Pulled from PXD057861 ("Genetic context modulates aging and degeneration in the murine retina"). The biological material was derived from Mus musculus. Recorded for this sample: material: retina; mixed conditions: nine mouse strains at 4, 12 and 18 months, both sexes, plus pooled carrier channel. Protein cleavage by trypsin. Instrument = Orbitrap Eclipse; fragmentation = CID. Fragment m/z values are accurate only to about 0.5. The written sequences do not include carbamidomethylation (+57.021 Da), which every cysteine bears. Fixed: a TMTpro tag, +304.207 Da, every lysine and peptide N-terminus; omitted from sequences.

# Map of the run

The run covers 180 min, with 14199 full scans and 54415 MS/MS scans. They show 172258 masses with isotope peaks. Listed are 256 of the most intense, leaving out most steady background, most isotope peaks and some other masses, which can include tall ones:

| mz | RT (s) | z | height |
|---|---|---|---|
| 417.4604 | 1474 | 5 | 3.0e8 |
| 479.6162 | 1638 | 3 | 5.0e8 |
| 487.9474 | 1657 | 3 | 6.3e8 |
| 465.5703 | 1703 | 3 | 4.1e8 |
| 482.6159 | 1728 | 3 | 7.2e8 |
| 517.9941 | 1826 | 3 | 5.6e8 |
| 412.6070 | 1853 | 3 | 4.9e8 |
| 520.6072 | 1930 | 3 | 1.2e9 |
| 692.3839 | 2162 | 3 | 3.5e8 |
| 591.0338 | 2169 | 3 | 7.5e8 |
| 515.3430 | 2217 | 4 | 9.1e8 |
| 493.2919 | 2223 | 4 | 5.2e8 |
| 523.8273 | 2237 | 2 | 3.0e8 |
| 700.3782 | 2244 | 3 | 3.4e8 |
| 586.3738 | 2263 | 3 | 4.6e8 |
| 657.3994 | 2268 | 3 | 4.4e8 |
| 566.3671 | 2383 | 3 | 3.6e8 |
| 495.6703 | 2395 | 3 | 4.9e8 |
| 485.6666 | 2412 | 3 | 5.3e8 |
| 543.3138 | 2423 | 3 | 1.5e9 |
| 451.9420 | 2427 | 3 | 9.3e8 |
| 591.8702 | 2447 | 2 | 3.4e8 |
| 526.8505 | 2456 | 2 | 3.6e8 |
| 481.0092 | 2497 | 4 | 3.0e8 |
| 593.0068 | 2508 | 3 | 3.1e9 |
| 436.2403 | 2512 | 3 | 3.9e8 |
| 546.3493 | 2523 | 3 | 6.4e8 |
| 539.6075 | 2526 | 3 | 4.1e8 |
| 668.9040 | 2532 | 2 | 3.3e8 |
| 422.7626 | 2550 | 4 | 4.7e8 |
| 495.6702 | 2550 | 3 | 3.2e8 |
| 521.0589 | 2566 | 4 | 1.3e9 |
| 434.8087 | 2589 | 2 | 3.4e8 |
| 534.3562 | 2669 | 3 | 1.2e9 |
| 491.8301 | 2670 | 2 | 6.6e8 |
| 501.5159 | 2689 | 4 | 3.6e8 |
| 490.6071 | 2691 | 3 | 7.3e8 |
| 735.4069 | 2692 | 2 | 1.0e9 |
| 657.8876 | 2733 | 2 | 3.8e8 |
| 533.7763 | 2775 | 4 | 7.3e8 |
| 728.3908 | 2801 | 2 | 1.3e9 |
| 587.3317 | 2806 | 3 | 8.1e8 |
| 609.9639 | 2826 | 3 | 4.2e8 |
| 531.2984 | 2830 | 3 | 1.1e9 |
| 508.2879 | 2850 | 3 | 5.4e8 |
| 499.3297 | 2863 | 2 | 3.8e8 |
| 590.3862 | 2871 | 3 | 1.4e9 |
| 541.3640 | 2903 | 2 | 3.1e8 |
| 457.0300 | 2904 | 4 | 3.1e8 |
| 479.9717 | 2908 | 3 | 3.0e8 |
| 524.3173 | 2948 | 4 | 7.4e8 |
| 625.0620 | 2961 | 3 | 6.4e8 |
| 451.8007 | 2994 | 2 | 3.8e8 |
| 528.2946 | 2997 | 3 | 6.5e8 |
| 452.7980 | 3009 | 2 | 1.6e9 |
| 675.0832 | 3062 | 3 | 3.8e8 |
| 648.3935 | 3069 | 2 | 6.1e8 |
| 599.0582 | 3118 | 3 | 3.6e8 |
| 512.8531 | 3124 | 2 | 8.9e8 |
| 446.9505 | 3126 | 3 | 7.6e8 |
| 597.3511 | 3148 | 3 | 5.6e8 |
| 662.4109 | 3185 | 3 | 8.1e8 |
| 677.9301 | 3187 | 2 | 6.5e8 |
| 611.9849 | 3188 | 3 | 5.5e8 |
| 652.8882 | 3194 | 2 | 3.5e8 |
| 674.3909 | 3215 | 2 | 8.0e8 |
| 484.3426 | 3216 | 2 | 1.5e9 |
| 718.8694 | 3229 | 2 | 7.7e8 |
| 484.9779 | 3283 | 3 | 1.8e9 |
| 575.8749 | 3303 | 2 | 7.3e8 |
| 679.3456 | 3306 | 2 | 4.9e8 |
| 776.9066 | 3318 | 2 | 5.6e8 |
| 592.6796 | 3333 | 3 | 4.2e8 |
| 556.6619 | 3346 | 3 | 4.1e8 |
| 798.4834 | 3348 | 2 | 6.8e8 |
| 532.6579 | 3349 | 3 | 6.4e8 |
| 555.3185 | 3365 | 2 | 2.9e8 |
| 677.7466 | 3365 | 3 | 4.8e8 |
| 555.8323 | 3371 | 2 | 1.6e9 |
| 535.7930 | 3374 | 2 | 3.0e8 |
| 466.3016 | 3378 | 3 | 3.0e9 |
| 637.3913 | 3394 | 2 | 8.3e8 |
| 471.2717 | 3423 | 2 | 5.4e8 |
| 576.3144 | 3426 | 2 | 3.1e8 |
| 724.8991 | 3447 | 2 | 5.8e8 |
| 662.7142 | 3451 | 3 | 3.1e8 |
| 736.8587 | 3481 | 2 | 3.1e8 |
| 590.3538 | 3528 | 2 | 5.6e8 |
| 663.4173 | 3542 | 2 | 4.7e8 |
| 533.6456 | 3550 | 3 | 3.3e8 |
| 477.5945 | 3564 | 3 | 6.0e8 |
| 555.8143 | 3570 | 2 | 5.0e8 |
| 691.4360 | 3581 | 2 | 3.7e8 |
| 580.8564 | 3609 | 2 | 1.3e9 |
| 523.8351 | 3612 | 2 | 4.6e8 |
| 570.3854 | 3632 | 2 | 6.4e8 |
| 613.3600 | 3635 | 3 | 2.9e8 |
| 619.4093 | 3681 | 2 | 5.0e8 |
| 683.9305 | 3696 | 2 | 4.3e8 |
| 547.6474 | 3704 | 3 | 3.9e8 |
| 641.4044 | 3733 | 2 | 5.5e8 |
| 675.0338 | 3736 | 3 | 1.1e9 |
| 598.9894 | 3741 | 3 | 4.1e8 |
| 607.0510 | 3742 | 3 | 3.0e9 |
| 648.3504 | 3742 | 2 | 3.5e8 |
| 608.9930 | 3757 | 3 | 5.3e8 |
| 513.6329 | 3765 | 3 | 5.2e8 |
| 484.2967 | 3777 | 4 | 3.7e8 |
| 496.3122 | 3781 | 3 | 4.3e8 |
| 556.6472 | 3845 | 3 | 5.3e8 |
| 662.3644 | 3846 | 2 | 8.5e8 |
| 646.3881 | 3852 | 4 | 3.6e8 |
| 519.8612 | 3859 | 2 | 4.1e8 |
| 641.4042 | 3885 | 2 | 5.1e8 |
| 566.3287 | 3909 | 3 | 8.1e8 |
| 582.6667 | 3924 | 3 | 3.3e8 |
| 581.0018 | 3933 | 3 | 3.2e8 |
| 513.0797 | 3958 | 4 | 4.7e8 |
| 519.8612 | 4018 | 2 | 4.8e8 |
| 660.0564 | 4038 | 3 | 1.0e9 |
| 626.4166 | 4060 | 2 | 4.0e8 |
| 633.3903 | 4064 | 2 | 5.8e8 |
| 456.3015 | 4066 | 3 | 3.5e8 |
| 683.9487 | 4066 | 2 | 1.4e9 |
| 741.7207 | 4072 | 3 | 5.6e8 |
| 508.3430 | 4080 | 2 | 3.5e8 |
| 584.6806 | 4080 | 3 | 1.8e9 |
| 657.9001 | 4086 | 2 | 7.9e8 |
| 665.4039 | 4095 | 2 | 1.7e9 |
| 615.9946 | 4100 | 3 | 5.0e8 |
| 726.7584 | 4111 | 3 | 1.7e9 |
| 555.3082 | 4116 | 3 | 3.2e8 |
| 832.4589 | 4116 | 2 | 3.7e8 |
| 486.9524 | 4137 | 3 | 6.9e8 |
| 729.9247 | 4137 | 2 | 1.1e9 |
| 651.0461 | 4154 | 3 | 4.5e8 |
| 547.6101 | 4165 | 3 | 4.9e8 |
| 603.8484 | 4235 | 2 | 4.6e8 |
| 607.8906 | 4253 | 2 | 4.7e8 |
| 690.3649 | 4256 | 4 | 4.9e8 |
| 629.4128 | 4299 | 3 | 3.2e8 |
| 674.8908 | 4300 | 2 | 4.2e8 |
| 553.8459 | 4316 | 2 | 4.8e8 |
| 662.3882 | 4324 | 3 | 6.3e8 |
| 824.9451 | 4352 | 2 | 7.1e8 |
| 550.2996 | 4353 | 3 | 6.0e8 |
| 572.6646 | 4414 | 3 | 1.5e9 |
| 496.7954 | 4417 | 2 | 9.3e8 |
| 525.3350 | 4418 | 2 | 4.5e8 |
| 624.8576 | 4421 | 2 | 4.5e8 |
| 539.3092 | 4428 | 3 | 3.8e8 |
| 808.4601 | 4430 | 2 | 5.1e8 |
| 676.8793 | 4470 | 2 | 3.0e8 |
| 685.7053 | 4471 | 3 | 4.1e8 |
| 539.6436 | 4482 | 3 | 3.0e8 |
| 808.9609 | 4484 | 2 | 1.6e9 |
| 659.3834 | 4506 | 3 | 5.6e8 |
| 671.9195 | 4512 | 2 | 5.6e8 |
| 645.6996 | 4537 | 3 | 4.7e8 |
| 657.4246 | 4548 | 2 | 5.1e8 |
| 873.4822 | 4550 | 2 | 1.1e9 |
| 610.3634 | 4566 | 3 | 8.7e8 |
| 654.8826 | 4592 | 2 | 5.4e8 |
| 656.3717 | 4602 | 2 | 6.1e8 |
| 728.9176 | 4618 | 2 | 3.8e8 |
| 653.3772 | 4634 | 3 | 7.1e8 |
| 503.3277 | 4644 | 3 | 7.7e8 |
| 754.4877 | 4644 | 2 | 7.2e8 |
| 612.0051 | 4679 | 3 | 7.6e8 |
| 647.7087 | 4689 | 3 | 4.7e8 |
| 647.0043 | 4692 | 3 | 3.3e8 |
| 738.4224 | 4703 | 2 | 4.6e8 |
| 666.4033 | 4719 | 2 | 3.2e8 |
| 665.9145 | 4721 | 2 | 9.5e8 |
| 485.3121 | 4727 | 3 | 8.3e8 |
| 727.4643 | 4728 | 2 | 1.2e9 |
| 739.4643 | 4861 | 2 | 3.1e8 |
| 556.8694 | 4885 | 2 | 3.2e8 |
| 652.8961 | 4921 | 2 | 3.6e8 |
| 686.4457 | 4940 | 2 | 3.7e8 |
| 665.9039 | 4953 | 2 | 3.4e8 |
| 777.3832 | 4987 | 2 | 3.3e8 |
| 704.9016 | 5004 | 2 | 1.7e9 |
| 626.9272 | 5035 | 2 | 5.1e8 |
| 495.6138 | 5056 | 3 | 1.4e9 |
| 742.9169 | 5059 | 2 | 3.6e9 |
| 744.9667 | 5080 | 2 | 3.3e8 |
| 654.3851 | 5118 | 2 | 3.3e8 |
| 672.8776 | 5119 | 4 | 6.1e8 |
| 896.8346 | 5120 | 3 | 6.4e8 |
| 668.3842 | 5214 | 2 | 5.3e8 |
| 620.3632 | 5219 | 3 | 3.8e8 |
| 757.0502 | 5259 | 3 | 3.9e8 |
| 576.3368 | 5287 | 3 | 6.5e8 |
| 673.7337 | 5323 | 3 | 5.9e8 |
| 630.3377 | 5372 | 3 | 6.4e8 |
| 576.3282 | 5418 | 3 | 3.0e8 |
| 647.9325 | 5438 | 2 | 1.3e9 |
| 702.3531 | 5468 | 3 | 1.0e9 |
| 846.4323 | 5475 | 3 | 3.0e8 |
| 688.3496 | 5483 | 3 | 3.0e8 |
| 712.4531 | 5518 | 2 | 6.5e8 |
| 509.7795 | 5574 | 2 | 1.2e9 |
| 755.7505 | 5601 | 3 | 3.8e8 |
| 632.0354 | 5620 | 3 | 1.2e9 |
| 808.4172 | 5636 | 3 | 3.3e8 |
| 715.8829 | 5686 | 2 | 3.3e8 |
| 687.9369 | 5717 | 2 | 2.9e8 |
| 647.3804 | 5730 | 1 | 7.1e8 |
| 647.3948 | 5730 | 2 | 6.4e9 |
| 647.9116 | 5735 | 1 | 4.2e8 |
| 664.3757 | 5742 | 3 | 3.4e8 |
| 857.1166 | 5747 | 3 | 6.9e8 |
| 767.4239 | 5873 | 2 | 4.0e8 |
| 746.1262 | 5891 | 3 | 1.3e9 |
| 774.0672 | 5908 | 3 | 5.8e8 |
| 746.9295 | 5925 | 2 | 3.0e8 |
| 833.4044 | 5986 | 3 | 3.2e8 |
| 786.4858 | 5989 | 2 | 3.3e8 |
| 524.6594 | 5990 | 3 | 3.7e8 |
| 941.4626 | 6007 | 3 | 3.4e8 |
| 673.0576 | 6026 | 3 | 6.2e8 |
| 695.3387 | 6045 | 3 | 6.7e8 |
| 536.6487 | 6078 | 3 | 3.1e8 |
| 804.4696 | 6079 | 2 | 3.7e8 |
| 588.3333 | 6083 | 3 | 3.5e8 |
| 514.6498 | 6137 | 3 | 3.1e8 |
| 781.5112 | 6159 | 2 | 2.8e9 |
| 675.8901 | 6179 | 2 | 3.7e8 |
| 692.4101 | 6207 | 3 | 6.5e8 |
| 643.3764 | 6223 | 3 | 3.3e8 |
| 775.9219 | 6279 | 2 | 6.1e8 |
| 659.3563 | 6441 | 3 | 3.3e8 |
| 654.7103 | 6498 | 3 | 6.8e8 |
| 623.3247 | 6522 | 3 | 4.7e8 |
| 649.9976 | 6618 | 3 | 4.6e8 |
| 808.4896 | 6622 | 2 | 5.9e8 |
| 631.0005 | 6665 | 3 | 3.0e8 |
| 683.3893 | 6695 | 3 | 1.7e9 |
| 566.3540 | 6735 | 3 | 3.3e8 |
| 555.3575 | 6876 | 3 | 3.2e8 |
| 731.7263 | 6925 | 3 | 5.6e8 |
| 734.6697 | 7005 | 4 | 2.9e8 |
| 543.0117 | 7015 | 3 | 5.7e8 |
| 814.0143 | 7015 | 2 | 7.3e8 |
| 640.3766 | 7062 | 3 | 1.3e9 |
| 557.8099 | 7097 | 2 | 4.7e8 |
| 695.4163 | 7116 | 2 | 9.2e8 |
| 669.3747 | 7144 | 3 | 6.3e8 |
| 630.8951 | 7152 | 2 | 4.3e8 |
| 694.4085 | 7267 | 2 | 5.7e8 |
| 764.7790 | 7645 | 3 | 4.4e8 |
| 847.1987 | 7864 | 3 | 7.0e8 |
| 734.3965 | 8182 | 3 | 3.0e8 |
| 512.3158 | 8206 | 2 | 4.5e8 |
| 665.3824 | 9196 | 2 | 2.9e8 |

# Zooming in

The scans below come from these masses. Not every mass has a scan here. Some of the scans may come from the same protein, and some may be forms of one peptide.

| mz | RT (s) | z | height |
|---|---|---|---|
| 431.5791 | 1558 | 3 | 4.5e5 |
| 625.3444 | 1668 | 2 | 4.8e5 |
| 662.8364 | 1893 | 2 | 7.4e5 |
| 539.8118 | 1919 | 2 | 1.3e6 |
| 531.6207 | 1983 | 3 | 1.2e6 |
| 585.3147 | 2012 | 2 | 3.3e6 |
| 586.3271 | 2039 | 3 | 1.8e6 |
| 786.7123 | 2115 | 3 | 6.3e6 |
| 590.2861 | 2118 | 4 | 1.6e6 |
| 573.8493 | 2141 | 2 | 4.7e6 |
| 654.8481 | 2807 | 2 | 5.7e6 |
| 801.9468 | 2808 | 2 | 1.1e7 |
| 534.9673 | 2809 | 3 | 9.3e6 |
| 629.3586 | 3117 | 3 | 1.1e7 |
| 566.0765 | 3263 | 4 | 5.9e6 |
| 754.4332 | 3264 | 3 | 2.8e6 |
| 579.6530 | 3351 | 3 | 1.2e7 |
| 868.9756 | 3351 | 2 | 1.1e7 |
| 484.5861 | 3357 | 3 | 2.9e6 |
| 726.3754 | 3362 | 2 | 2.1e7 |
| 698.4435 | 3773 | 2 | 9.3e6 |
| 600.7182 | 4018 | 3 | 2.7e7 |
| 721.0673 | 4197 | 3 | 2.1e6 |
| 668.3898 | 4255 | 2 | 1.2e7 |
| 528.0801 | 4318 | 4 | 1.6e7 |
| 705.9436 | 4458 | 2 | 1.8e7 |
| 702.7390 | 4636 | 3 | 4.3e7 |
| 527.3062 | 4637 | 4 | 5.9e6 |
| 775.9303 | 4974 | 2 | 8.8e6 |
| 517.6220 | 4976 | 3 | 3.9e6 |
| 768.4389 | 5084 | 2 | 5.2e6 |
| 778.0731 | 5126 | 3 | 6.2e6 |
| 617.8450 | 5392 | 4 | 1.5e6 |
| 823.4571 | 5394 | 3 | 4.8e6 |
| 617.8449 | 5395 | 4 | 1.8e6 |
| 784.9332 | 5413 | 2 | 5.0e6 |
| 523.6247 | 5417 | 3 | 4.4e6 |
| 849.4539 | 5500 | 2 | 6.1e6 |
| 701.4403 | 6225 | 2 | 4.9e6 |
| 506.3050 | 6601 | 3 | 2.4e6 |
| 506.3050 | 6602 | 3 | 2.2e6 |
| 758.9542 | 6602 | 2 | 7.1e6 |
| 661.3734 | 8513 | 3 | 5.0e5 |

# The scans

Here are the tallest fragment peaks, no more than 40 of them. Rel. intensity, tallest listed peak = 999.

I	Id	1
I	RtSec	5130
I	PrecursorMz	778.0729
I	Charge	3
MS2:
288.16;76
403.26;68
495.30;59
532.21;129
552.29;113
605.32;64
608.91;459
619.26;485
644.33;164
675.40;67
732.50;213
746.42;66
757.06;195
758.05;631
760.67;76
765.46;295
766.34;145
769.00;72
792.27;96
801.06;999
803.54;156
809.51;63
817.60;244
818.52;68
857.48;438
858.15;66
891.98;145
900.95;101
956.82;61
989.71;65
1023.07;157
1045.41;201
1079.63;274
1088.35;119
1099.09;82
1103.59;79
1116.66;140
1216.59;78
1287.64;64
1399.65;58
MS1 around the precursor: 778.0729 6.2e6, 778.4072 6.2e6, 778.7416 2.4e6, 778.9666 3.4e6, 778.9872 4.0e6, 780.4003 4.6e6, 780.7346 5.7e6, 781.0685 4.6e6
Labelled peaks: [(801.06, "b12^2"), (619.26, "y5"), (608.91, "b8^2"), (857.48, "b13^2"), (765.46, "b11^2"), (1079.63, "b17^2"), (732.50, "y6"), (1045.41, "y9"), (644.33, "b9^2"), (1023.07, "b16^2"), (803.54, "y7"), (891.98, "b14-18^2"), (1116.66, "y10"), (532.21, "y4"), (552.29, "b7^2"), (900.95, "b14^2"), (1103.59, "b7"), (1216.59, "b8"), (288.16, "y2"), (403.26, "y3"), (675.40, "b3"), (989.71, "b6"), (1287.64, "b9"), (495.30, "b6^2")]
Proposed peptide: EQLDQANLANQALSEDIR
Probability correct: 99%

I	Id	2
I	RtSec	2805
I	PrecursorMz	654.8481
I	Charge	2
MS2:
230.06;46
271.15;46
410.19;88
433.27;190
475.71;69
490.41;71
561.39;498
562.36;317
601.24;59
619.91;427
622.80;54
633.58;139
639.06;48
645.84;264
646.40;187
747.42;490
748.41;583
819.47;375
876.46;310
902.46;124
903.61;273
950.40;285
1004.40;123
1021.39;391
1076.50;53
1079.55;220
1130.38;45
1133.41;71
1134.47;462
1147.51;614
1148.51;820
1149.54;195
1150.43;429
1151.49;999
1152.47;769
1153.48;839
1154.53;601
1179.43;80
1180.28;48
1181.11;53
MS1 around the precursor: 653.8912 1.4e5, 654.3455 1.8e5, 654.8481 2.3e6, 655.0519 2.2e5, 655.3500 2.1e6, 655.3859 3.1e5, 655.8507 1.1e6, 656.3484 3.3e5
Labelled peaks: [(748.41, "b4"), (561.39, "y5"), (747.42, "y7"), (1134.47, "b8"), (1021.39, "b7"), (819.47, "b5"), (876.46, "y8"), (950.40, "b6"), (645.84, "precursor-18^2"), (433.27, "b1"), (1004.40, "b7-17"), (490.41, "y4"), (601.24, "b3-18"), (271.15, "y2-17")]
Proposed peptide: QEGEAMALR
Probability correct: 99%

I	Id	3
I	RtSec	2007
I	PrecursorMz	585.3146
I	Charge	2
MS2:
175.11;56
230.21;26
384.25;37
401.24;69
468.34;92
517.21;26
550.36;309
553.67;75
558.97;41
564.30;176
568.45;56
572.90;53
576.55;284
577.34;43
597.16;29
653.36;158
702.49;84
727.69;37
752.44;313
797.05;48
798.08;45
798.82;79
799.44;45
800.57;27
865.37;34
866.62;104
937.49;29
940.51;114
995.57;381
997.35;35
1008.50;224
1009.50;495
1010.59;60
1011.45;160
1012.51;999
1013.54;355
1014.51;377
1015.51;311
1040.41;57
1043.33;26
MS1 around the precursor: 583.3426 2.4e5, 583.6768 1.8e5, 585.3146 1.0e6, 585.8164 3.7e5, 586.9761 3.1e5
Labelled peaks: [(995.57, "b6"), (752.44, "b4"), (576.55, "precursor-18^2"), (564.30, "b2-18"), (653.36, "b3"), (866.62, "b5"), (468.34, "b1"), (702.49, "y6"), (401.24, "y3-17"), (175.11, "y1"), (517.21, "y4")]
Proposed peptide: YNAVNER
Probability correct: 95%

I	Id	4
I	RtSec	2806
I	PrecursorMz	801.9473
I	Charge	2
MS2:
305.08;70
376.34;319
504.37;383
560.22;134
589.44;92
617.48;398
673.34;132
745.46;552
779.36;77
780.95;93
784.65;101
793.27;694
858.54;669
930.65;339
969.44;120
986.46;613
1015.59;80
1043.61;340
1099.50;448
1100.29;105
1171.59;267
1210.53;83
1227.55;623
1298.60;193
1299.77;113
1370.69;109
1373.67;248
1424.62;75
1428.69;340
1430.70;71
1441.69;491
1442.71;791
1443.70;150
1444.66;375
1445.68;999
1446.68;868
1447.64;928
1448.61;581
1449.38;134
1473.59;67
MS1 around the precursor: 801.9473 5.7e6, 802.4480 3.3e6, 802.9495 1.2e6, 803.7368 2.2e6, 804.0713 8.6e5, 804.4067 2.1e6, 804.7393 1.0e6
Labelled peaks: [(793.27, "precursor-18^2"), (858.54, "y7"), (1227.55, "y10"), (986.46, "y8"), (745.46, "b4"), (1099.50, "y9"), (617.48, "b3"), (504.37, "b2"), (1043.61, "b7"), (1428.69, "b10"), (930.65, "b6"), (376.34, "b1"), (1171.59, "b8"), (560.22, "y4"), (673.34, "y5"), (969.44, "y8-17"), (784.65, "b5-18"), (589.44, "a3"), (1210.53, "y10-17"), (1015.59, "a7")]
Proposed peptide: AQLQGQLQQER
Probability correct: 99%

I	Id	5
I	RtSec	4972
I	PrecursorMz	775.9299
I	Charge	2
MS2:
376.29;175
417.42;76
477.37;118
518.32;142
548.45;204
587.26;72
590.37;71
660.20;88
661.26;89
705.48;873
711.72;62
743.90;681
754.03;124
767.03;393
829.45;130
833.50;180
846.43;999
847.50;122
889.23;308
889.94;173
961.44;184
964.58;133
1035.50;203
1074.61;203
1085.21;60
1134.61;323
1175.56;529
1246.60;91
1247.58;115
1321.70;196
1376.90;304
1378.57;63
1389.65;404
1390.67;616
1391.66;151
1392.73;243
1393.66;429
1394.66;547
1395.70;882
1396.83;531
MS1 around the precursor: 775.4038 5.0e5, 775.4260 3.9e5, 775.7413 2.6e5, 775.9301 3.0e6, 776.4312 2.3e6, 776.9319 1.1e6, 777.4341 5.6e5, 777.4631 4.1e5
Labelled peaks: [(846.43, "y7"), (705.48, "b4"), (1175.56, "y10"), (767.03, "precursor-18^2"), (1134.61, "b8"), (1376.90, "b10"), (1035.50, "b7"), (1074.61, "y9"), (961.44, "y8"), (833.50, "b5"), (376.29, "b1"), (964.58, "b6"), (829.45, "y7-17"), (847.50, "y7 iso1"), (477.37, "b2"), (1247.58, "b9"), (417.42, "y3"), (587.26, "y5"), (590.37, "b3")]
Proposed peptide: ATLDQMAVLER
Probability correct: 99%

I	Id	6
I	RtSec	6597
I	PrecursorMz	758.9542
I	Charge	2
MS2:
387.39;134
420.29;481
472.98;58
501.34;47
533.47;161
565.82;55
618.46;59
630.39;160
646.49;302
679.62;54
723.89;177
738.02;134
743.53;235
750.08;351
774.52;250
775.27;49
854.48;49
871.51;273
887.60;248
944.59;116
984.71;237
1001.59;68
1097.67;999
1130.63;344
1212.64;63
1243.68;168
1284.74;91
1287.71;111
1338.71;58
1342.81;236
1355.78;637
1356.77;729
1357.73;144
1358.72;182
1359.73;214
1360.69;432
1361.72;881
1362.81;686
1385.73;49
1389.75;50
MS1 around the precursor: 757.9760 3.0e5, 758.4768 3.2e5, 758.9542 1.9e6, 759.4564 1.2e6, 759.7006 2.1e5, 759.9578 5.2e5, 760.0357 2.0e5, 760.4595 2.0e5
Labelled peaks: [(1097.67, "y10"), (420.29, "b1"), (750.08, "precursor-18^2"), (1130.63, "b8"), (646.49, "b3"), (871.51, "y8"), (774.52, "b4"), (887.60, "b5"), (984.71, "y9"), (1342.81, "b10"), (743.53, "y7"), (1243.68, "b9"), (533.47, "b2"), (630.39, "y6"), (387.39, "y3"), (944.59, "b6"), (1001.59, "b7"), (618.46, "a3"), (854.48, "y8-17")]
Proposed peptide: DLLQLGGELVR
Probability correct: 99%

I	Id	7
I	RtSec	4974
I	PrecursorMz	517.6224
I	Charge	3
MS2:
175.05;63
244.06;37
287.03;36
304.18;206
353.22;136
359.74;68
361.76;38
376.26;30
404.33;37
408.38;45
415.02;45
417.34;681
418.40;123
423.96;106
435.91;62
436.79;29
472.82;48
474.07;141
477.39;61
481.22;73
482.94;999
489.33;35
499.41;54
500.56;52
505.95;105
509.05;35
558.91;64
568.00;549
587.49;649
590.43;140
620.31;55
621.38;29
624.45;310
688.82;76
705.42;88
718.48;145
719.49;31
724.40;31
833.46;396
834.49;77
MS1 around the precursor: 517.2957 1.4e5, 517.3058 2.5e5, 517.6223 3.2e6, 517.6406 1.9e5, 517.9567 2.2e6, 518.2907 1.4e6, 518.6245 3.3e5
The same neutral mass as scan 5, in a different charge state and at about the same time. Shared peaks include scan 5's b1, b2, b3, b4, b5 and y5.
Labelled peaks: [(482.94, "b6^2"), (417.34, "y3 or b5^2"), (587.49, "y5"), (568.00, "b8^2"), (833.46, "b5"), (624.45, "b9^2"), (304.18, "y2"), (718.48, "y6"), (474.07, "b6-18^2"), (590.43, "b3"), (353.22, "b4^2"), (423.96, "y7^2"), (705.42, "b4"), (834.49, "b5 iso1"), (688.82, "b10^2"), (481.22, "y8^2"), (359.74, "y6^2"), (558.91, "b8-18^2"), (175.05, "y1"), (477.39, "b2"), (499.41, "y4-17"), (408.38, "b5-18^2"), (719.49, "y6 iso1"), (376.26, "b1")]
Proposed peptide: ATLDQMAVLER
Probability correct: 99%

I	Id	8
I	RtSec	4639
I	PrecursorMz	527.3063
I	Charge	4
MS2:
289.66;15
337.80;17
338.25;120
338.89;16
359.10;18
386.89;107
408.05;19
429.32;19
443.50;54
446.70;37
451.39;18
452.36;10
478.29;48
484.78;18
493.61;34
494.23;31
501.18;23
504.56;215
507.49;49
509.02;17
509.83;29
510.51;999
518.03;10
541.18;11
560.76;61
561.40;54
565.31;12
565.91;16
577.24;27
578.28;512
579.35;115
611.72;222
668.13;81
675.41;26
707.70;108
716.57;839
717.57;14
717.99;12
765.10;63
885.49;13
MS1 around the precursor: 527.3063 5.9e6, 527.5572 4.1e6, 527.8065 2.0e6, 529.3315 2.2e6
Labelled peaks: [(510.51, "y11^3"), (716.57, "y10^2"), (578.28, "b3"), (611.72, "y8^2"), (504.56, "y6^2 or y11-18^3"), (338.25, "b4^2"), (579.35, "b3 iso1"), (707.70, "y10-18^2"), (386.89, "b5^2"), (668.13, "y9^2"), (765.10, "y11^2"), (560.76, "y7^2"), (507.49, "b2"), (478.29, "y10^3"), (675.41, "b4")]
Proposed peptide: SDAPPLTLDGIKDR
Probability correct: 99%

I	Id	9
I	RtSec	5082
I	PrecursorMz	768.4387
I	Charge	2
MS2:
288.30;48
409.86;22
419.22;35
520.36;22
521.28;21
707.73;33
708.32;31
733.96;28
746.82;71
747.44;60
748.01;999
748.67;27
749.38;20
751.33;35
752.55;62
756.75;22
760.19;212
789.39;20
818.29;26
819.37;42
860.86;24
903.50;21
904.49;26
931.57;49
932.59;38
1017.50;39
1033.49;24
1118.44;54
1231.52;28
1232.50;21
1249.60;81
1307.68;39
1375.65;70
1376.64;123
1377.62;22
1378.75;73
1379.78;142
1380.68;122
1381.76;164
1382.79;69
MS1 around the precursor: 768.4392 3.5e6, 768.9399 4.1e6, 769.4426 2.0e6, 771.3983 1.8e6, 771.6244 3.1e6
Labelled peaks: [(747.44, "b4"), (931.57, "b6"), (288.30, "y2"), (419.22, "b1"), (1231.52, "b9-17"), (818.29, "b5"), (520.36, "b2"), (903.50, "y8"), (1232.50, "b9-17 iso1"), (789.39, "y7")]
Proposed peptide: NTLNALTSELR
Probability correct: 90%

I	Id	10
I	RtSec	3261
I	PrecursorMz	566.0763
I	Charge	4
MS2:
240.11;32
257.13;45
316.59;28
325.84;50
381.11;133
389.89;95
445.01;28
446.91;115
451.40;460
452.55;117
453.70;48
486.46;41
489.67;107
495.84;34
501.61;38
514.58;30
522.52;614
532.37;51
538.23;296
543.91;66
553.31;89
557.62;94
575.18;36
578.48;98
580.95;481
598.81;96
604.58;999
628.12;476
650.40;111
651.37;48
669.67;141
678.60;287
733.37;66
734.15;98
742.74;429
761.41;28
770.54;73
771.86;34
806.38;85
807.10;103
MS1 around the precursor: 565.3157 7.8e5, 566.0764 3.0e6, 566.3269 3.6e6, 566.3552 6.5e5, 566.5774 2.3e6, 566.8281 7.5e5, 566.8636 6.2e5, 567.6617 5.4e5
Labelled peaks: [(522.52, "y2"), (628.12, "b9^2"), (451.40, "y1"), (742.74, "b11^2"), (678.60, "b10^2"), (669.67, "b10-18^2"), (452.55, "y1 iso1"), (650.40, "y3"), (578.48, "b8^2"), (389.89, "y4^2"), (806.38, "b12^2"), (325.84, "y3^2"), (651.37, "y3 iso1"), (514.58, "b7^2"), (761.41, "y4-17")]
Proposed peptide: GNLTHSLQVTQQQAK
Probability correct: 99%

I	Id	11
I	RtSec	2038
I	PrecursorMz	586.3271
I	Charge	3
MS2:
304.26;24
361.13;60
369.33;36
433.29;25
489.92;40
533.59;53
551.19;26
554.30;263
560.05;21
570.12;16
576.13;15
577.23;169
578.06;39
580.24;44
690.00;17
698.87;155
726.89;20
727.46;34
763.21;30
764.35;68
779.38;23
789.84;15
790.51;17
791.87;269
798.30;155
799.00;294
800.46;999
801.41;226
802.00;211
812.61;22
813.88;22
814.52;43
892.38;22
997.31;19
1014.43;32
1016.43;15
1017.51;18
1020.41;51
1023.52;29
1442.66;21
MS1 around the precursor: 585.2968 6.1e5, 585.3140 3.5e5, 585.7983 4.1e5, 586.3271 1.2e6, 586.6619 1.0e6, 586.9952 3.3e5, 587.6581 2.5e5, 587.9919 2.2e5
Labelled peaks: [(791.87, "b9^2"), (577.23, "y5"), (698.87, "b7^2"), (361.13, "y3"), (533.59, "b4^2"), (1020.41, "y9"), (580.24, "precursor-18^3"), (489.92, "b3^2"), (578.06, "y5 iso1"), (369.33, "b1^2"), (727.46, "b8^2"), (433.29, "b2^2"), (304.26, "y2"), (779.38, "y7"), (892.38, "y8")]
Proposed peptide: KQLSDSEGER
Probability correct: 99%

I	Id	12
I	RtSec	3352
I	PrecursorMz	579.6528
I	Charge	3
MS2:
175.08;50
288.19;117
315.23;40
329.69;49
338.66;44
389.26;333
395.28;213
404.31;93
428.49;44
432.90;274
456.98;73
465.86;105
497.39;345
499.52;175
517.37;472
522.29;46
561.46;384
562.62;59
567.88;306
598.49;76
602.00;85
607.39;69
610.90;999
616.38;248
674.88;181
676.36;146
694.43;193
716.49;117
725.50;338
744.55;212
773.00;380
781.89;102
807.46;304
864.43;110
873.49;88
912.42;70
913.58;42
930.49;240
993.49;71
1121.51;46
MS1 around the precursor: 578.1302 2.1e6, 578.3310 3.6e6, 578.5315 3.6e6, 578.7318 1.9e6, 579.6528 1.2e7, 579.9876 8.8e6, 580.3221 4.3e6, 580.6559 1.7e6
Labelled peaks: [(610.90, "b9^2"), (517.37, "y4"), (561.46, "b8^2"), (773.00, "b12-18^2"), (497.39, "b7^2"), (725.50, "b11^2"), (389.26, "y3"), (807.46, "b5"), (432.90, "b6^2"), (616.38, "y5"), (930.49, "y8"), (744.55, "y6"), (694.43, "b4"), (674.88, "b10^2"), (676.36, "b4-18"), (288.19, "y2"), (716.49, "b11-18^2"), (864.43, "b6"), (465.86, "y8^2"), (781.89, "b12^2"), (404.31, "b5^2"), (873.49, "y7"), (602.00, "b9-18^2"), (598.49, "y5-18"), (456.98, "y8-18^2"), (993.49, "b7"), (912.42, "y8-18"), (607.39, "b3"), (175.08, "y1"), (1121.51, "b8"), (522.29, "y9^2"), (428.49, "y7-18^2"), (913.58, "y8-18 iso1")]
Proposed peptide: QSSSLGEQVQTLR
Probability correct: 99%

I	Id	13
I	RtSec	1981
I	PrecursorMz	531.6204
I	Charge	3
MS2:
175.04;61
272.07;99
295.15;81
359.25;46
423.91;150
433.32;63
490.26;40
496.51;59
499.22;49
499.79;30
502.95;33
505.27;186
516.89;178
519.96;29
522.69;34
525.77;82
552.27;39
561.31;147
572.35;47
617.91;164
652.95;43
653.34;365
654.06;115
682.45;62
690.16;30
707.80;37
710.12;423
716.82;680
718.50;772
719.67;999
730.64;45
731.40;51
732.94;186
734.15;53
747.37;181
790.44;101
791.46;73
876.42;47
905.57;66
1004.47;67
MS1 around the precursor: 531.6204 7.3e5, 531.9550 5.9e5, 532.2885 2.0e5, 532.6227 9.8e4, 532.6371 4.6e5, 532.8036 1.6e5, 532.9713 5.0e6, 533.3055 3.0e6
Relative to scan 2, the neutral mass is about 284.16 Da heavier. Recurring here: that scan's b1, y4, y5, y7 and y8.
Labelled peaks: [(710.12, "b10^2"), (653.34, "b9^2"), (747.37, "y7"), (516.89, "b6^2"), (617.91, "b8^2"), (423.91, "b4^2"), (561.31, "y5"), (525.77, "precursor-18^3"), (295.15, "b2^2"), (1004.47, "y9"), (433.32, "b1"), (175.04, "y1"), (876.42, "y8"), (359.25, "y3"), (490.26, "y4"), (552.27, "b7^2"), (502.95, "y9^2")]
Proposed peptide: QRQEGEAMALR
Probability correct: 99%

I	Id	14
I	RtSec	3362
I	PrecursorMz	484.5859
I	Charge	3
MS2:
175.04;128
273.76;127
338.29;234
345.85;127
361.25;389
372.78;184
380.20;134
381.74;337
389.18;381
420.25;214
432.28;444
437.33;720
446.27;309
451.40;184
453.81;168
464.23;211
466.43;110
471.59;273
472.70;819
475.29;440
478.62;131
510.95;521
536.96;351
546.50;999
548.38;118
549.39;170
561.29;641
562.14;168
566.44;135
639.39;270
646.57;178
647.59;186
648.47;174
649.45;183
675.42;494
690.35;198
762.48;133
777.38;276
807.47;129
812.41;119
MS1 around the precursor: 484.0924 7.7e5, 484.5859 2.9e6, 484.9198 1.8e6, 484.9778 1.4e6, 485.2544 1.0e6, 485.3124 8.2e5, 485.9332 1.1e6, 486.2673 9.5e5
Labelled peaks: [(546.50, "b8^2"), (437.33, "b6-18^2"), (561.29, "y4"), (510.95, "b7^2"), (675.42, "b4"), (432.28, "y3"), (475.29, "b2"), (361.25, "y2"), (389.18, "y6^2"), (381.74, "b5^2"), (446.27, "b6^2"), (777.38, "y6"), (639.39, "b9^2"), (690.35, "y5"), (372.78, "b5-18^2"), (453.81, "y7^2"), (562.14, "y4 iso1"), (380.20, "y6-18^2"), (762.48, "b5"), (478.62, "precursor-18^3"), (175.04, "y1"), (345.85, "y5^2")]
Proposed peptide: AVAESEEAWR
Probability correct: 99%

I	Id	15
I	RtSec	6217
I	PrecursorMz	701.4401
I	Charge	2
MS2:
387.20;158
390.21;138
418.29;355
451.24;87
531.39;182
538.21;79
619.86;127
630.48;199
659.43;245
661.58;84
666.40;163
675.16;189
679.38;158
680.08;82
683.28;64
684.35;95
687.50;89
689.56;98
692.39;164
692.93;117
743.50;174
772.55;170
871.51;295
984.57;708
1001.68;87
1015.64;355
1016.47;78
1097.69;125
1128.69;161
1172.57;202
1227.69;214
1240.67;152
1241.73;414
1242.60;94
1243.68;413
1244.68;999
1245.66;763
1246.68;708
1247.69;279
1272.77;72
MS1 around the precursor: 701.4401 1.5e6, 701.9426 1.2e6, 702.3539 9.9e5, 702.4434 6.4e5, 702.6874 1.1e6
Relative to scan 6, the neutral mass is about 115.03 Da lighter. Shared peaks include scan 6's y3, y6, y7, y8 and y9. Moved by the same mass: scan 6's b2 to 418.29 (b1 here), b3 to 531.39 (b2 here), b4 to 659.43 (b3 here), b5 to 772.55 (b4 here), b8 to 1015.64 (b7 here).
Labelled peaks: [(984.57, "y9"), (418.29, "b1"), (1015.64, "b7"), (871.51, "y8"), (659.43, "b3"), (1227.69, "b9"), (630.48, "y6"), (531.39, "b2"), (743.50, "y7"), (772.55, "b4"), (692.39, "precursor-18^2"), (1128.69, "b8"), (387.20, "y3"), (390.21, "a1"), (1016.47, "b7 iso1")]
Proposed peptide: LLQLGGELVR
Probability correct: 99%

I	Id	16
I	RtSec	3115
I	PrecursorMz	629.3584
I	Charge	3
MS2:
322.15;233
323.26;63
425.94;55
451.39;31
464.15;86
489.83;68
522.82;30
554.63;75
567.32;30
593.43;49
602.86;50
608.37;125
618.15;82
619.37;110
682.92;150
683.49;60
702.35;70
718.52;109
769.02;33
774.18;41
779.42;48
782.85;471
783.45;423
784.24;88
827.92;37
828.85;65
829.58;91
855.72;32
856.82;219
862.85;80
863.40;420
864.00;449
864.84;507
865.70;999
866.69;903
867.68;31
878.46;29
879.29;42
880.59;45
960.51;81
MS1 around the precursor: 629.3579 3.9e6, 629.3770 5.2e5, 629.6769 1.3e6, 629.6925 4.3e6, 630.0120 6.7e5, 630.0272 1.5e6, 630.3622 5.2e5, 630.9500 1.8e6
Labelled peaks: [(782.85, "b8^2"), (322.15, "y2"), (856.82, "b9^2"), (682.92, "b6^2"), (718.52, "b7^2"), (618.15, "b5^2"), (960.51, "b3-18"), (489.83, "b3^2"), (425.94, "b2^2"), (779.42, "y6"), (451.39, "y3")]
Proposed peptide: KLQEQEAEFR
Probability correct: 99%

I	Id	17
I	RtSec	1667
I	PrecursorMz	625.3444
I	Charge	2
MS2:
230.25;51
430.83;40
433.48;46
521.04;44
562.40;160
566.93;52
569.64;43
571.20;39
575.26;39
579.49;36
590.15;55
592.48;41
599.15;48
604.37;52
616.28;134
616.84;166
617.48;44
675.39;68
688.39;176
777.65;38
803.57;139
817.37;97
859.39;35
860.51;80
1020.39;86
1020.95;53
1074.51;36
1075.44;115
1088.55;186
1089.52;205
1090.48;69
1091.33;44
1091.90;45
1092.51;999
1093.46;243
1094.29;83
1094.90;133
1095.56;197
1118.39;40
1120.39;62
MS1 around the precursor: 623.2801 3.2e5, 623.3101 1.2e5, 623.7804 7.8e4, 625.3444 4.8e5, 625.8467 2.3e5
Labelled peaks: [(688.39, "y6"), (562.40, "b2"), (803.57, "b4"), (616.28, "precursor-18^2"), (1075.44, "b7"), (817.37, "y7"), (860.51, "b5"), (675.39, "b3"), (433.48, "b1"), (575.26, "y5")]
Proposed peptide: QELQGSQR
Probability correct: 99%

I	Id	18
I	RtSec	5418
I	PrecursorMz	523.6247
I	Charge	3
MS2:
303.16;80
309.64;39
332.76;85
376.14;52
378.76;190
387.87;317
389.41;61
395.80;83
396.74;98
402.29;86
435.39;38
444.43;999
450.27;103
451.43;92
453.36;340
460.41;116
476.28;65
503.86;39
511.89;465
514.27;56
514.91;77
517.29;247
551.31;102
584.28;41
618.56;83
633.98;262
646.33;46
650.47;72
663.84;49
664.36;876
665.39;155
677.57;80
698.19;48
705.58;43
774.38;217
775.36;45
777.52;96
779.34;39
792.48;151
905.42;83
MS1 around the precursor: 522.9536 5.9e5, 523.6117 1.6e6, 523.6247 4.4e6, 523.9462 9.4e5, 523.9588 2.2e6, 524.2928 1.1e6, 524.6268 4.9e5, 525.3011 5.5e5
Labelled peaks: [(444.43, "b6-18^2"), (664.36, "y5"), (453.36, "b6^2"), (387.87, "b5-18^2"), (633.98, "b9^2"), (517.29, "y4"), (665.39, "y5 iso1"), (792.48, "b5"), (396.74, "b5^2"), (777.52, "y6"), (402.29, "y3"), (332.76, "y5^2"), (905.42, "b6"), (303.16, "y2"), (476.28, "y8^2"), (389.41, "y6^2"), (376.14, "b1"), (646.33, "y5-18"), (584.28, "b8^2")]
Proposed peptide: ALESSLFDVQR
Probability correct: 99%

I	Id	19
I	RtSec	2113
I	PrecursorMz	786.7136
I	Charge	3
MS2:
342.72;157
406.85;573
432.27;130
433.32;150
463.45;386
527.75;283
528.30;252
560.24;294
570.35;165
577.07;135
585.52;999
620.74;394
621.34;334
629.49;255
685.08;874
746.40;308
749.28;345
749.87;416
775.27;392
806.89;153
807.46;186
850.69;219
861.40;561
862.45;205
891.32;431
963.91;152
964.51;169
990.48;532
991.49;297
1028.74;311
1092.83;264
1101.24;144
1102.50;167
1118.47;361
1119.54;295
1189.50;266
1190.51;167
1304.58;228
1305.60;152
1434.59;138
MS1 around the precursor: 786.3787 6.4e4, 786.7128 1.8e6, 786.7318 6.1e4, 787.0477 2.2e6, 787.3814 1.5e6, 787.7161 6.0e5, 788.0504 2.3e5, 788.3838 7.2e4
Labelled peaks: [(585.52, "b7^2"), (685.08, "b9^2"), (406.85, "b4^2"), (861.40, "y8"), (990.48, "y9"), (620.74, "b8^2"), (463.45, "b5^2"), (1118.47, "y10"), (749.28, "b10^2"), (1028.74, "b15^2"), (746.40, "y7"), (991.49, "y9 iso1"), (1119.54, "y10 iso1"), (560.24, "y5"), (527.75, "b6^2"), (1189.50, "y11"), (1092.83, "b17^2"), (1304.58, "y12"), (850.69, "b12^2"), (862.45, "y8 iso1"), (1190.51, "y11 iso1"), (570.35, "b2"), (342.72, "b3^2"), (806.89, "b11^2"), (963.91, "b14^2 or y17^2"), (1305.60, "y12 iso1"), (433.32, "b1"), (432.27, "y4")]
Proposed peptide: QHNQLEDAQEDSVQEGAR
Probability correct: 99%

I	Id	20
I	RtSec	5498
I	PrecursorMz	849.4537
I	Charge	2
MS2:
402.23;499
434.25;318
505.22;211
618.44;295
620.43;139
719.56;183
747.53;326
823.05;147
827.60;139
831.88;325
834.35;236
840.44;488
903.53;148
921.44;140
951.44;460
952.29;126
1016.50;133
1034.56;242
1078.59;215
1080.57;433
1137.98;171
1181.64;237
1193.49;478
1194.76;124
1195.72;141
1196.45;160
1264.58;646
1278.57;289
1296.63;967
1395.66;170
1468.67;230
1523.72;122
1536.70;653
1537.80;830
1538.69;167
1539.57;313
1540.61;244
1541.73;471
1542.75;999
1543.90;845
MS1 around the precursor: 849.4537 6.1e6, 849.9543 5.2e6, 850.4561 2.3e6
Compared with scan 18, this peptide measures about 129.04 Da heavier. Shared peaks include that scan's y3. Shifted by that mass: that scan's b1 to 505.22 (b2 here), b5 to 921.44 (b6 here), b6 to 1034.56 (b7 here).
Labelled peaks: [(1296.63, "b9"), (1264.58, "y11"), (402.23, "y3"), (840.44, "precursor-18^2"), (1193.49, "y10"), (951.44, "y8"), (1080.57, "y9"), (747.53, "b4"), (434.25, "b1"), (618.44, "b3"), (1278.57, "b9-18"), (1034.56, "b7"), (1181.64, "b8"), (834.35, "b5"), (505.22, "b2"), (719.56, "a4"), (1395.66, "b10"), (903.53, "b6-18"), (921.44, "b6"), (1016.50, "b7-18"), (952.29, "y8 iso1"), (1523.72, "b11")]
Proposed peptide: EALESSLFDVQR
Probability correct: 99%

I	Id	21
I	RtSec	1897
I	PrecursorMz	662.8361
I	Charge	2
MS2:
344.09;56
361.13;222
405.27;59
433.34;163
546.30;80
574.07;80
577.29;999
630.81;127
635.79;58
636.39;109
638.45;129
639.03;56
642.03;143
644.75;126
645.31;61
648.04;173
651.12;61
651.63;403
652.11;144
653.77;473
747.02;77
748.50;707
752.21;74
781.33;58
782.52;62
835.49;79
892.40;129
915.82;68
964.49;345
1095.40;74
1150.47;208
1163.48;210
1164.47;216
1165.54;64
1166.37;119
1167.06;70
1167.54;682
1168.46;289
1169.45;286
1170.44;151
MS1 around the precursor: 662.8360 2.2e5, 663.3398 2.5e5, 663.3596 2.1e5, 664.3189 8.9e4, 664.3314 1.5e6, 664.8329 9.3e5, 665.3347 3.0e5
Relative to scan 11, the neutral mass is about 432.30 Da lighter. Recurring here: that scan's y3, y5 and y8.
Labelled peaks: [(577.29, "y5"), (748.50, "b4"), (653.77, "precursor-18^2"), (964.49, "b6"), (361.13, "y3"), (1150.47, "b8"), (433.34, "b1"), (892.40, "y8"), (546.30, "b2"), (835.49, "b5"), (405.27, "a1"), (344.09, "y3-17")]
Proposed peptide: QLSDSEGER
Probability correct: 99%

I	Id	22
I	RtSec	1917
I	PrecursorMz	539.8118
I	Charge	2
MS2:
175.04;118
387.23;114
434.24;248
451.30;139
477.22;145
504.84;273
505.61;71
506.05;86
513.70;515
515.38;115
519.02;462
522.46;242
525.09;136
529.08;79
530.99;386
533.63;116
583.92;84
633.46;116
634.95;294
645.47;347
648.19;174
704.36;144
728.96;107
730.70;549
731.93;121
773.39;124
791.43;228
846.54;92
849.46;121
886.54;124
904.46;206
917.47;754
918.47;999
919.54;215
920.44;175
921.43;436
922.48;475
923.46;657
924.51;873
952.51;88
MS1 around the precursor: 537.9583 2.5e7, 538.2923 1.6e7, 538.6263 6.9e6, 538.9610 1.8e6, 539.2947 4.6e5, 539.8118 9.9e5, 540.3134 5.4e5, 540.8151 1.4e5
Labelled peaks: [(530.99, "precursor-18^2"), (645.47, "y6"), (434.24, "b1"), (791.43, "b5"), (904.46, "b6"), (477.22, "a2"), (704.36, "b4"), (773.39, "b5-18"), (886.54, "b6-18"), (175.04, "y1"), (633.46, "b3")]
Proposed peptide: EAQASLR
Probability correct: 98%

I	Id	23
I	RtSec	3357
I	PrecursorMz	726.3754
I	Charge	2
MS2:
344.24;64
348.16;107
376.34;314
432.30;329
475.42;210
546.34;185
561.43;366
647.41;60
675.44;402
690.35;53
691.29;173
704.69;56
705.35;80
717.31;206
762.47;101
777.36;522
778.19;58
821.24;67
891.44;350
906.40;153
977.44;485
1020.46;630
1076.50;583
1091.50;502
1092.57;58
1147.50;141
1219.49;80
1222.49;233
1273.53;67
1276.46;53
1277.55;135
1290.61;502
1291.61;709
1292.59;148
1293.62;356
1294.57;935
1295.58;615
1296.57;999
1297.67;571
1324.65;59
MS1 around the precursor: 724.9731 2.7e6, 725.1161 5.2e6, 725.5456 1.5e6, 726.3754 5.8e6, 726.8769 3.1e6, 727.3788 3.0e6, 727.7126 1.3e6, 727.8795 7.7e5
Same neutral mass as scan 14, in a different charge state and at about the same time. Recurring here: that scan's b2, b4, b5, y3, y4, y5 and y6.
Labelled peaks: [(1020.46, "b7"), (1076.50, "y9"), (777.36, "y6"), (1091.50, "b8"), (977.44, "y8"), (675.44, "b4"), (561.43, "y4"), (891.44, "b6"), (432.30, "y3"), (376.34, "b1"), (475.42, "b2"), (717.31, "precursor-18^2"), (546.34, "b3"), (906.40, "y7"), (1277.55, "b9"), (348.16, "a1"), (762.47, "b5"), (344.24, "y2-17"), (647.41, "a4"), (1092.57, "b8 iso1"), (778.19, "y6 iso1"), (690.35, "y5")]
Proposed peptide: AVAESEEAWR
Probability correct: 99%

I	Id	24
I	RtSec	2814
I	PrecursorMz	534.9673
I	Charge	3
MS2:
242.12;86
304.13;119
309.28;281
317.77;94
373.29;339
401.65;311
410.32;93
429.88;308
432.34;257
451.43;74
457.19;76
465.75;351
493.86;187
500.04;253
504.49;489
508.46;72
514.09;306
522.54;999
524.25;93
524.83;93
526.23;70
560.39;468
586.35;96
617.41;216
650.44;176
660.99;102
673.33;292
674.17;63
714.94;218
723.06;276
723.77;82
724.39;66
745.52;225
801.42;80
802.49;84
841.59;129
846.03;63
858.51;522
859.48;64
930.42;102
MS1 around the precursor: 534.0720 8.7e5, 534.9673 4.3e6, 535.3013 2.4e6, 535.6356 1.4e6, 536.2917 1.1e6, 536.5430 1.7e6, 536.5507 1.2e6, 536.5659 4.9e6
The same neutral mass as scan 4, at another charge and at about the same time. Shared peaks include scan 4's b2, b3, b4, b6, y4, y5 and y7.
Labelled peaks: [(522.54, "b7^2"), (858.51, "y7"), (504.49, "b2"), (560.39, "y4"), (465.75, "b6^2"), (373.29, "b4^2"), (401.65, "y6^2 or b5^2"), (429.88, "y7^2"), (673.33, "y5"), (432.34, "y3"), (745.52, "b4"), (714.94, "b10^2"), (617.41, "b3"), (493.86, "y8^2"), (650.44, "b9^2"), (304.13, "y2"), (930.42, "b6"), (586.35, "b8^2"), (802.49, "b5"), (801.42, "y6"), (859.48, "y7 iso1"), (674.17, "y5 iso1")]
Proposed peptide: AQLQGQLQQER
Probability correct: 99%

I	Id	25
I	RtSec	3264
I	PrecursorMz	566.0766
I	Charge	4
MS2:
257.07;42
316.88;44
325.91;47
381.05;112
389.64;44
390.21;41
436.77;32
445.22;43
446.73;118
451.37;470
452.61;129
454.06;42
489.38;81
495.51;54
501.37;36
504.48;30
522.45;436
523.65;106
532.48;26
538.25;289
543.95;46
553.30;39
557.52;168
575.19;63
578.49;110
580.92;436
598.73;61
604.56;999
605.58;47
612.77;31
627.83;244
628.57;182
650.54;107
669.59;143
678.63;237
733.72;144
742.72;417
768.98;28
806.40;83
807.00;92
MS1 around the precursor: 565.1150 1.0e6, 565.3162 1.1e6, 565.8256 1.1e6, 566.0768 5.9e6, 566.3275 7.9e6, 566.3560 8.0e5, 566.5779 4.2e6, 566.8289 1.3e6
The same precursor as scan 10 and at about the same time. The peaks in common include that scan's b9^2, b10^2, b11^2, b12^2, y1, y2, y3 and y3^2.
Labelled peaks: [(451.37, "y1"), (522.45, "y2"), (742.72, "b11^2"), (627.83, "b9^2"), (678.63, "b10^2"), (733.72, "b11-18^2"), (669.59, "b10-18^2"), (578.49, "b8^2"), (650.54, "y3"), (806.40, "b12^2"), (325.91, "y3^2"), (454.06, "y5^2")]
Proposed peptide: GNLTHSLQVTQQQAK
Probability correct: 99%

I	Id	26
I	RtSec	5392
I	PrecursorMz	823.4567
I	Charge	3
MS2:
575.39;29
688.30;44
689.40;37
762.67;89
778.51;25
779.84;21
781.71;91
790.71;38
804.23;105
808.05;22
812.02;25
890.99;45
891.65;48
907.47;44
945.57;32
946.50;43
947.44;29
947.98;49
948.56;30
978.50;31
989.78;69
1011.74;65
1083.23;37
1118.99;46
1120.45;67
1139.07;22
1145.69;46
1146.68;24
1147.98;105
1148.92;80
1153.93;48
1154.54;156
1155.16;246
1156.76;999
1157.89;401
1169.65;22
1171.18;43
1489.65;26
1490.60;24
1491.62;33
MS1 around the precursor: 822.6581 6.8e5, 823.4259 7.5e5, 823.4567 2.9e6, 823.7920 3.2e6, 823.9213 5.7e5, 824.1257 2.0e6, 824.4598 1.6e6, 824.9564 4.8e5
Labelled peaks: [(1147.98, "b16^2"), (781.71, "y11^2"), (762.67, "b9^2"), (989.78, "y15^2"), (1011.74, "b13^2"), (890.99, "b11^2"), (907.47, "b6"), (688.30, "y6"), (945.57, "y8"), (978.50, "b7"), (575.39, "y5"), (778.51, "b5")]
Proposed peptide: GESSLEALKQELQGSQR
Probability correct: 99%

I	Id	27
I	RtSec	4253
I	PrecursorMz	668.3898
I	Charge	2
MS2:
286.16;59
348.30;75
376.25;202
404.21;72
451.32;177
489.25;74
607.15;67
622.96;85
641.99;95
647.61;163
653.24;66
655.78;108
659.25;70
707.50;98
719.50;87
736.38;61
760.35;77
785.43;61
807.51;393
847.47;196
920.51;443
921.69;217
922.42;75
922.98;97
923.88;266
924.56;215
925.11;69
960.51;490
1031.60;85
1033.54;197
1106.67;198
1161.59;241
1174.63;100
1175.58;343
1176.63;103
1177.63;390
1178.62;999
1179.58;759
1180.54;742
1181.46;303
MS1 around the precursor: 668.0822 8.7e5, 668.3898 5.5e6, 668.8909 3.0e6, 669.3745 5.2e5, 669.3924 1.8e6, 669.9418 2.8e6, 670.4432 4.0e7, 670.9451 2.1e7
Labelled peaks: [(960.51, "y8"), (920.51, "b6"), (807.51, "b5"), (1161.59, "b8"), (921.69, "b6 iso1"), (376.25, "b1"), (1033.54, "b7"), (847.47, "y7"), (760.35, "y6"), (348.30, "a1"), (489.25, "b2"), (659.25, "precursor-18^2"), (736.38, "b4"), (286.16, "y2-17")]
Proposed peptide: ALSCAILQR
Probability correct: 99%

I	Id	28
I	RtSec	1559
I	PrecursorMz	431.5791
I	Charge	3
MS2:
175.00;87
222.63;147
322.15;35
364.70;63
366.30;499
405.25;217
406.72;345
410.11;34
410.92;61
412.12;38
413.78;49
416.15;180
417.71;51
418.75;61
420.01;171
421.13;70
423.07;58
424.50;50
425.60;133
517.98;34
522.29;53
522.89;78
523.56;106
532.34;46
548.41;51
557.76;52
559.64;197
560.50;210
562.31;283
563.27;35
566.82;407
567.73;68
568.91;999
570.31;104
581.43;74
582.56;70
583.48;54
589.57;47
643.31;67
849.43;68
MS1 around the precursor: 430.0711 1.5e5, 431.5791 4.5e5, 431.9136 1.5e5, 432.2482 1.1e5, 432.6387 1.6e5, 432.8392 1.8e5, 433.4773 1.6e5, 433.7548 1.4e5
Labelled peaks: [(366.30, "y6^2"), (562.31, "b2"), (405.25, "a1"), (559.64, "b7^2"), (416.15, "b5-18^2"), (222.63, "y3^2"), (175.00, "y1"), (849.43, "b5"), (563.27, "b2 iso1")]
Proposed peptide: QEASELRR
Probability correct: 85%
Could also be: another sequence or form - 15%

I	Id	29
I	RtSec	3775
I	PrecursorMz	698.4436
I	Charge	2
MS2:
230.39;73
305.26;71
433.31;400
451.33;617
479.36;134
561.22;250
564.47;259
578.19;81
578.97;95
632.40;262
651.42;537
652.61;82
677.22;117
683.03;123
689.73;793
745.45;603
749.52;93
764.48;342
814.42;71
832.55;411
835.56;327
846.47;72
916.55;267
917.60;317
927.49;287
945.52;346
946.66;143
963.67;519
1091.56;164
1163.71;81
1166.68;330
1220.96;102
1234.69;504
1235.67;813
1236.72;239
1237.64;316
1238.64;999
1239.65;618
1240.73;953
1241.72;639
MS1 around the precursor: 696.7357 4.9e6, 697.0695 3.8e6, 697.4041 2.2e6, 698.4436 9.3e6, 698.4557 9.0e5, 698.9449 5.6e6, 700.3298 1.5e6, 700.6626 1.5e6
Labelled peaks: [(689.73, "precursor-18^2"), (451.33, "y1"), (745.45, "b4"), (651.42, "y3"), (963.67, "y6"), (832.55, "b5"), (433.31, "b1"), (945.52, "b6"), (764.48, "y4"), (835.56, "y5"), (927.49, "b6-18"), (632.40, "b3"), (564.47, "y2"), (561.22, "b2"), (946.66, "b6 iso1"), (652.61, "y3 iso1"), (814.42, "b5-18")]
Proposed peptide: QQALSLK
Probability correct: 99%

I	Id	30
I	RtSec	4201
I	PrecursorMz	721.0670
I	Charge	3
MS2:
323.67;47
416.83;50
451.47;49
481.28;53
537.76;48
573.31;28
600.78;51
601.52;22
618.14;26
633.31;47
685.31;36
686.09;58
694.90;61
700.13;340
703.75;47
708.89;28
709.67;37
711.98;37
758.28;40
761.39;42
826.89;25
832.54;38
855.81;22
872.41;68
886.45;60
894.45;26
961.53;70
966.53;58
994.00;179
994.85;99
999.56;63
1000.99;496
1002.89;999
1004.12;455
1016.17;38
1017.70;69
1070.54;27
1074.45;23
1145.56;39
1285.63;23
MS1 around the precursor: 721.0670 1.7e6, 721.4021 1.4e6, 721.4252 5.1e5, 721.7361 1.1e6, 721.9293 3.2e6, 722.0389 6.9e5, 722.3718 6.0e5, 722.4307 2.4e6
Labelled peaks: [(994.00, "b16^2"), (961.53, "b7"), (872.41, "y16^2"), (886.45, "y7-17"), (600.78, "y10^2"), (537.76, "b8^2"), (633.31, "b4"), (323.67, "y5^2"), (761.39, "b5"), (1145.56, "b9"), (832.54, "b6"), (573.31, "b9^2"), (1070.54, "y9-17"), (1074.45, "b8")]
Proposed peptide: LSGAQAELALQEESVRR
Probability correct: 99%

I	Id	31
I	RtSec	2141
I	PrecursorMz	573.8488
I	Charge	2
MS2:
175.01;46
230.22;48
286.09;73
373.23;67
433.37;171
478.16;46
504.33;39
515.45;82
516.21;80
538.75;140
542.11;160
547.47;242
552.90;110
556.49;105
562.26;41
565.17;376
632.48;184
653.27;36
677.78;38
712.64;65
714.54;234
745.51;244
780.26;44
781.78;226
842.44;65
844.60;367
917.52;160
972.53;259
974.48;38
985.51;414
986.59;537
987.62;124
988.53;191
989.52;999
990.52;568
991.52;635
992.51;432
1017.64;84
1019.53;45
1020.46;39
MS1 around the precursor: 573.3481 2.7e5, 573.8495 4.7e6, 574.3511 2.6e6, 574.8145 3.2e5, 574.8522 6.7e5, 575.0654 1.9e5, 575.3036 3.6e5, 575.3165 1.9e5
Labelled peaks: [(565.17, "precursor-18^2"), (844.60, "b5"), (972.53, "b6"), (745.51, "b4"), (714.54, "y6"), (632.48, "b3"), (433.37, "b1"), (515.45, "y4"), (504.33, "b2")]
Proposed peptide: QAQLVQR
Probability correct: 99%

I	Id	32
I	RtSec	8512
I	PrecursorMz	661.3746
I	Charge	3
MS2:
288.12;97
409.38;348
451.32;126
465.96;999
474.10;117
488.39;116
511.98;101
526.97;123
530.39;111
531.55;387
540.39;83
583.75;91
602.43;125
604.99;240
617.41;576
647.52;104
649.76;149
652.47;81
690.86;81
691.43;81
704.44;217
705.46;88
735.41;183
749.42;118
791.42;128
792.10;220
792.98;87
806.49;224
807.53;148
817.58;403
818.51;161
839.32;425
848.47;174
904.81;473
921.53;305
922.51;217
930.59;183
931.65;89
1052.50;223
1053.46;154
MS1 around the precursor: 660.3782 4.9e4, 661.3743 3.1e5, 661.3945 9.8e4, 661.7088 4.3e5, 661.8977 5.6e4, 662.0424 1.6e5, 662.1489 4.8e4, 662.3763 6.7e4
Labelled peaks: [(465.96, "b6^2"), (617.41, "b9^2"), (904.81, "b14^2"), (839.32, "b13-18^2"), (817.58, "b5"), (531.55, "b7^2"), (409.38, "b5^2"), (921.53, "y8"), (806.49, "y7"), (1052.50, "y9"), (704.44, "b4"), (922.51, "y8 iso1"), (930.59, "b6"), (818.51, "b5 iso1"), (1053.46, "y9 iso1"), (807.53, "y7 iso1"), (791.42, "b12^2"), (602.43, "y5"), (526.97, "y9^2"), (749.42, "y6"), (488.39, "y4"), (647.52, "b3"), (288.12, "y2"), (583.75, "y10^2"), (931.65, "b6 iso1"), (705.46, "b4 iso1"), (690.86, "b10^2")]
Proposed peptide: TQLGLLMDGFNSLLR
Probability correct: 99%

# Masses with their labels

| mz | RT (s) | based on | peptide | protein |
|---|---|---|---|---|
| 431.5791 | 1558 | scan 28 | QEASELRR | Crocc |
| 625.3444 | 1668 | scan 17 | QELQGSQR | Crocc |
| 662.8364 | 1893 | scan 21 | QLSDSEGER | Crocc |
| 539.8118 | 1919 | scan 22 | EAQASLR | Crocc |
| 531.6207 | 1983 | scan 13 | QRQEGEAMALR | Crocc |
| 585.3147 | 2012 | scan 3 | YNAVNER | Crocc |
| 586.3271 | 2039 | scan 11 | KQLSDSEGER | Crocc |
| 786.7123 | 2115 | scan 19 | QHNQLEDAQEDSVQEGAR | Crocc |
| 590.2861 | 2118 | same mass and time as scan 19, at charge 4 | QHNQLEDAQEDSVQEGAR | Crocc |
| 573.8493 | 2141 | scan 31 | QAQLVQR | Crocc |
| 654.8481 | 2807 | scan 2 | QEGEAMALR | Crocc |
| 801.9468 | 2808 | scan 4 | AQLQGQLQQER | Crocc |
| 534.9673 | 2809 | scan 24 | AQLQGQLQQER | Crocc |
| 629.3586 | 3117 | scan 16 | KLQEQEAEFR | Crocc |
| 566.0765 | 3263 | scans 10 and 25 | GNLTHSLQVTQQQAK | Crocc |
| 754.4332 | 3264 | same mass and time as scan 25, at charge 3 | GNLTHSLQVTQQQAK | Crocc |
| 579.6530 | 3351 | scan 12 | QSSSLGEQVQTLR | Crocc |
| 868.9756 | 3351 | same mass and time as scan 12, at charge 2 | QSSSLGEQVQTLR | Crocc |
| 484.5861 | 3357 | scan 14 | AVAESEEAWR | Crocc |
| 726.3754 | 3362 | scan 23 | AVAESEEAWR | Crocc |
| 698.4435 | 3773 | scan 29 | QQALSLK | Crocc (or a close relative) |
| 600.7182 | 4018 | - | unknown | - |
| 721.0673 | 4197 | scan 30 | LSGAQAELALQEESVRR | Crocc |
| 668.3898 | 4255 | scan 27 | ALSCAILQR | Crocc |
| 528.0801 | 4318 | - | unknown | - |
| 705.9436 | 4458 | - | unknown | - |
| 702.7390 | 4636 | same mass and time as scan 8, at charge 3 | SDAPPLTLDGIKDR | Ndufab1 |
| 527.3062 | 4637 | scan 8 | SDAPPLTLDGIKDR | Ndufab1 |
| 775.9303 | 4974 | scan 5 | ATLDQMAVLER | Crocc |
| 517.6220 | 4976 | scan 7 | ATLDQMAVLER | Crocc |
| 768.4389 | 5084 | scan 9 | NTLNALTSELR | Crocc |
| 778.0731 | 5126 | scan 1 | EQLDQANLANQALSEDIR | Crocc |
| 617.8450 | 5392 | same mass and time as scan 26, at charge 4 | GESSLEALKQELQGSQR | Crocc |
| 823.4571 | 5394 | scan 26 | GESSLEALKQELQGSQR | Crocc |
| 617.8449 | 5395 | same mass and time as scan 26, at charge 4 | GESSLEALKQELQGSQR | Crocc |
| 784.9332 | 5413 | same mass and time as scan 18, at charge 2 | ALESSLFDVQR | Crocc |
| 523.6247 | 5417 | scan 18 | ALESSLFDVQR | Crocc |
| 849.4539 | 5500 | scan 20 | EALESSLFDVQR | Crocc |
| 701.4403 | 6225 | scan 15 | LLQLGGELVR | Crocc |
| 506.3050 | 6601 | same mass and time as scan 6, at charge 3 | DLLQLGGELVR | Crocc |
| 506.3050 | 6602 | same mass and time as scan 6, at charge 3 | DLLQLGGELVR | Crocc |
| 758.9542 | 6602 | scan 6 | DLLQLGGELVR | Crocc |
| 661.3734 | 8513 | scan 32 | TQLGLLMDGFNSLLR | Sacm1l |

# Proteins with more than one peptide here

- Scans 1, 2, 3, 4, 5, 6, 7, 9, 10, 11, 12, 13, 14, 15, 16, 17, 18, 19, 20, 21, 22, 23, 24, 25, 26, 27, 28, 29, 30 and 31: 26 peptides of Rootletin (Crocc, Q8CJ40). These scans cover residues 113-119, 171-177, 243-260, 322-332, 555-564, 607-621, 640-657, 689-697, 908-919, 980-986, 1015-1025, 1062-1068, 1109-1119, 1197-1204, 1335-1361, 1552-1561, 1567-1583, 1590-1600, 1776-1788 and 1814-1824 of its 2009 residues. 1 of the peptides could also come from a close relative.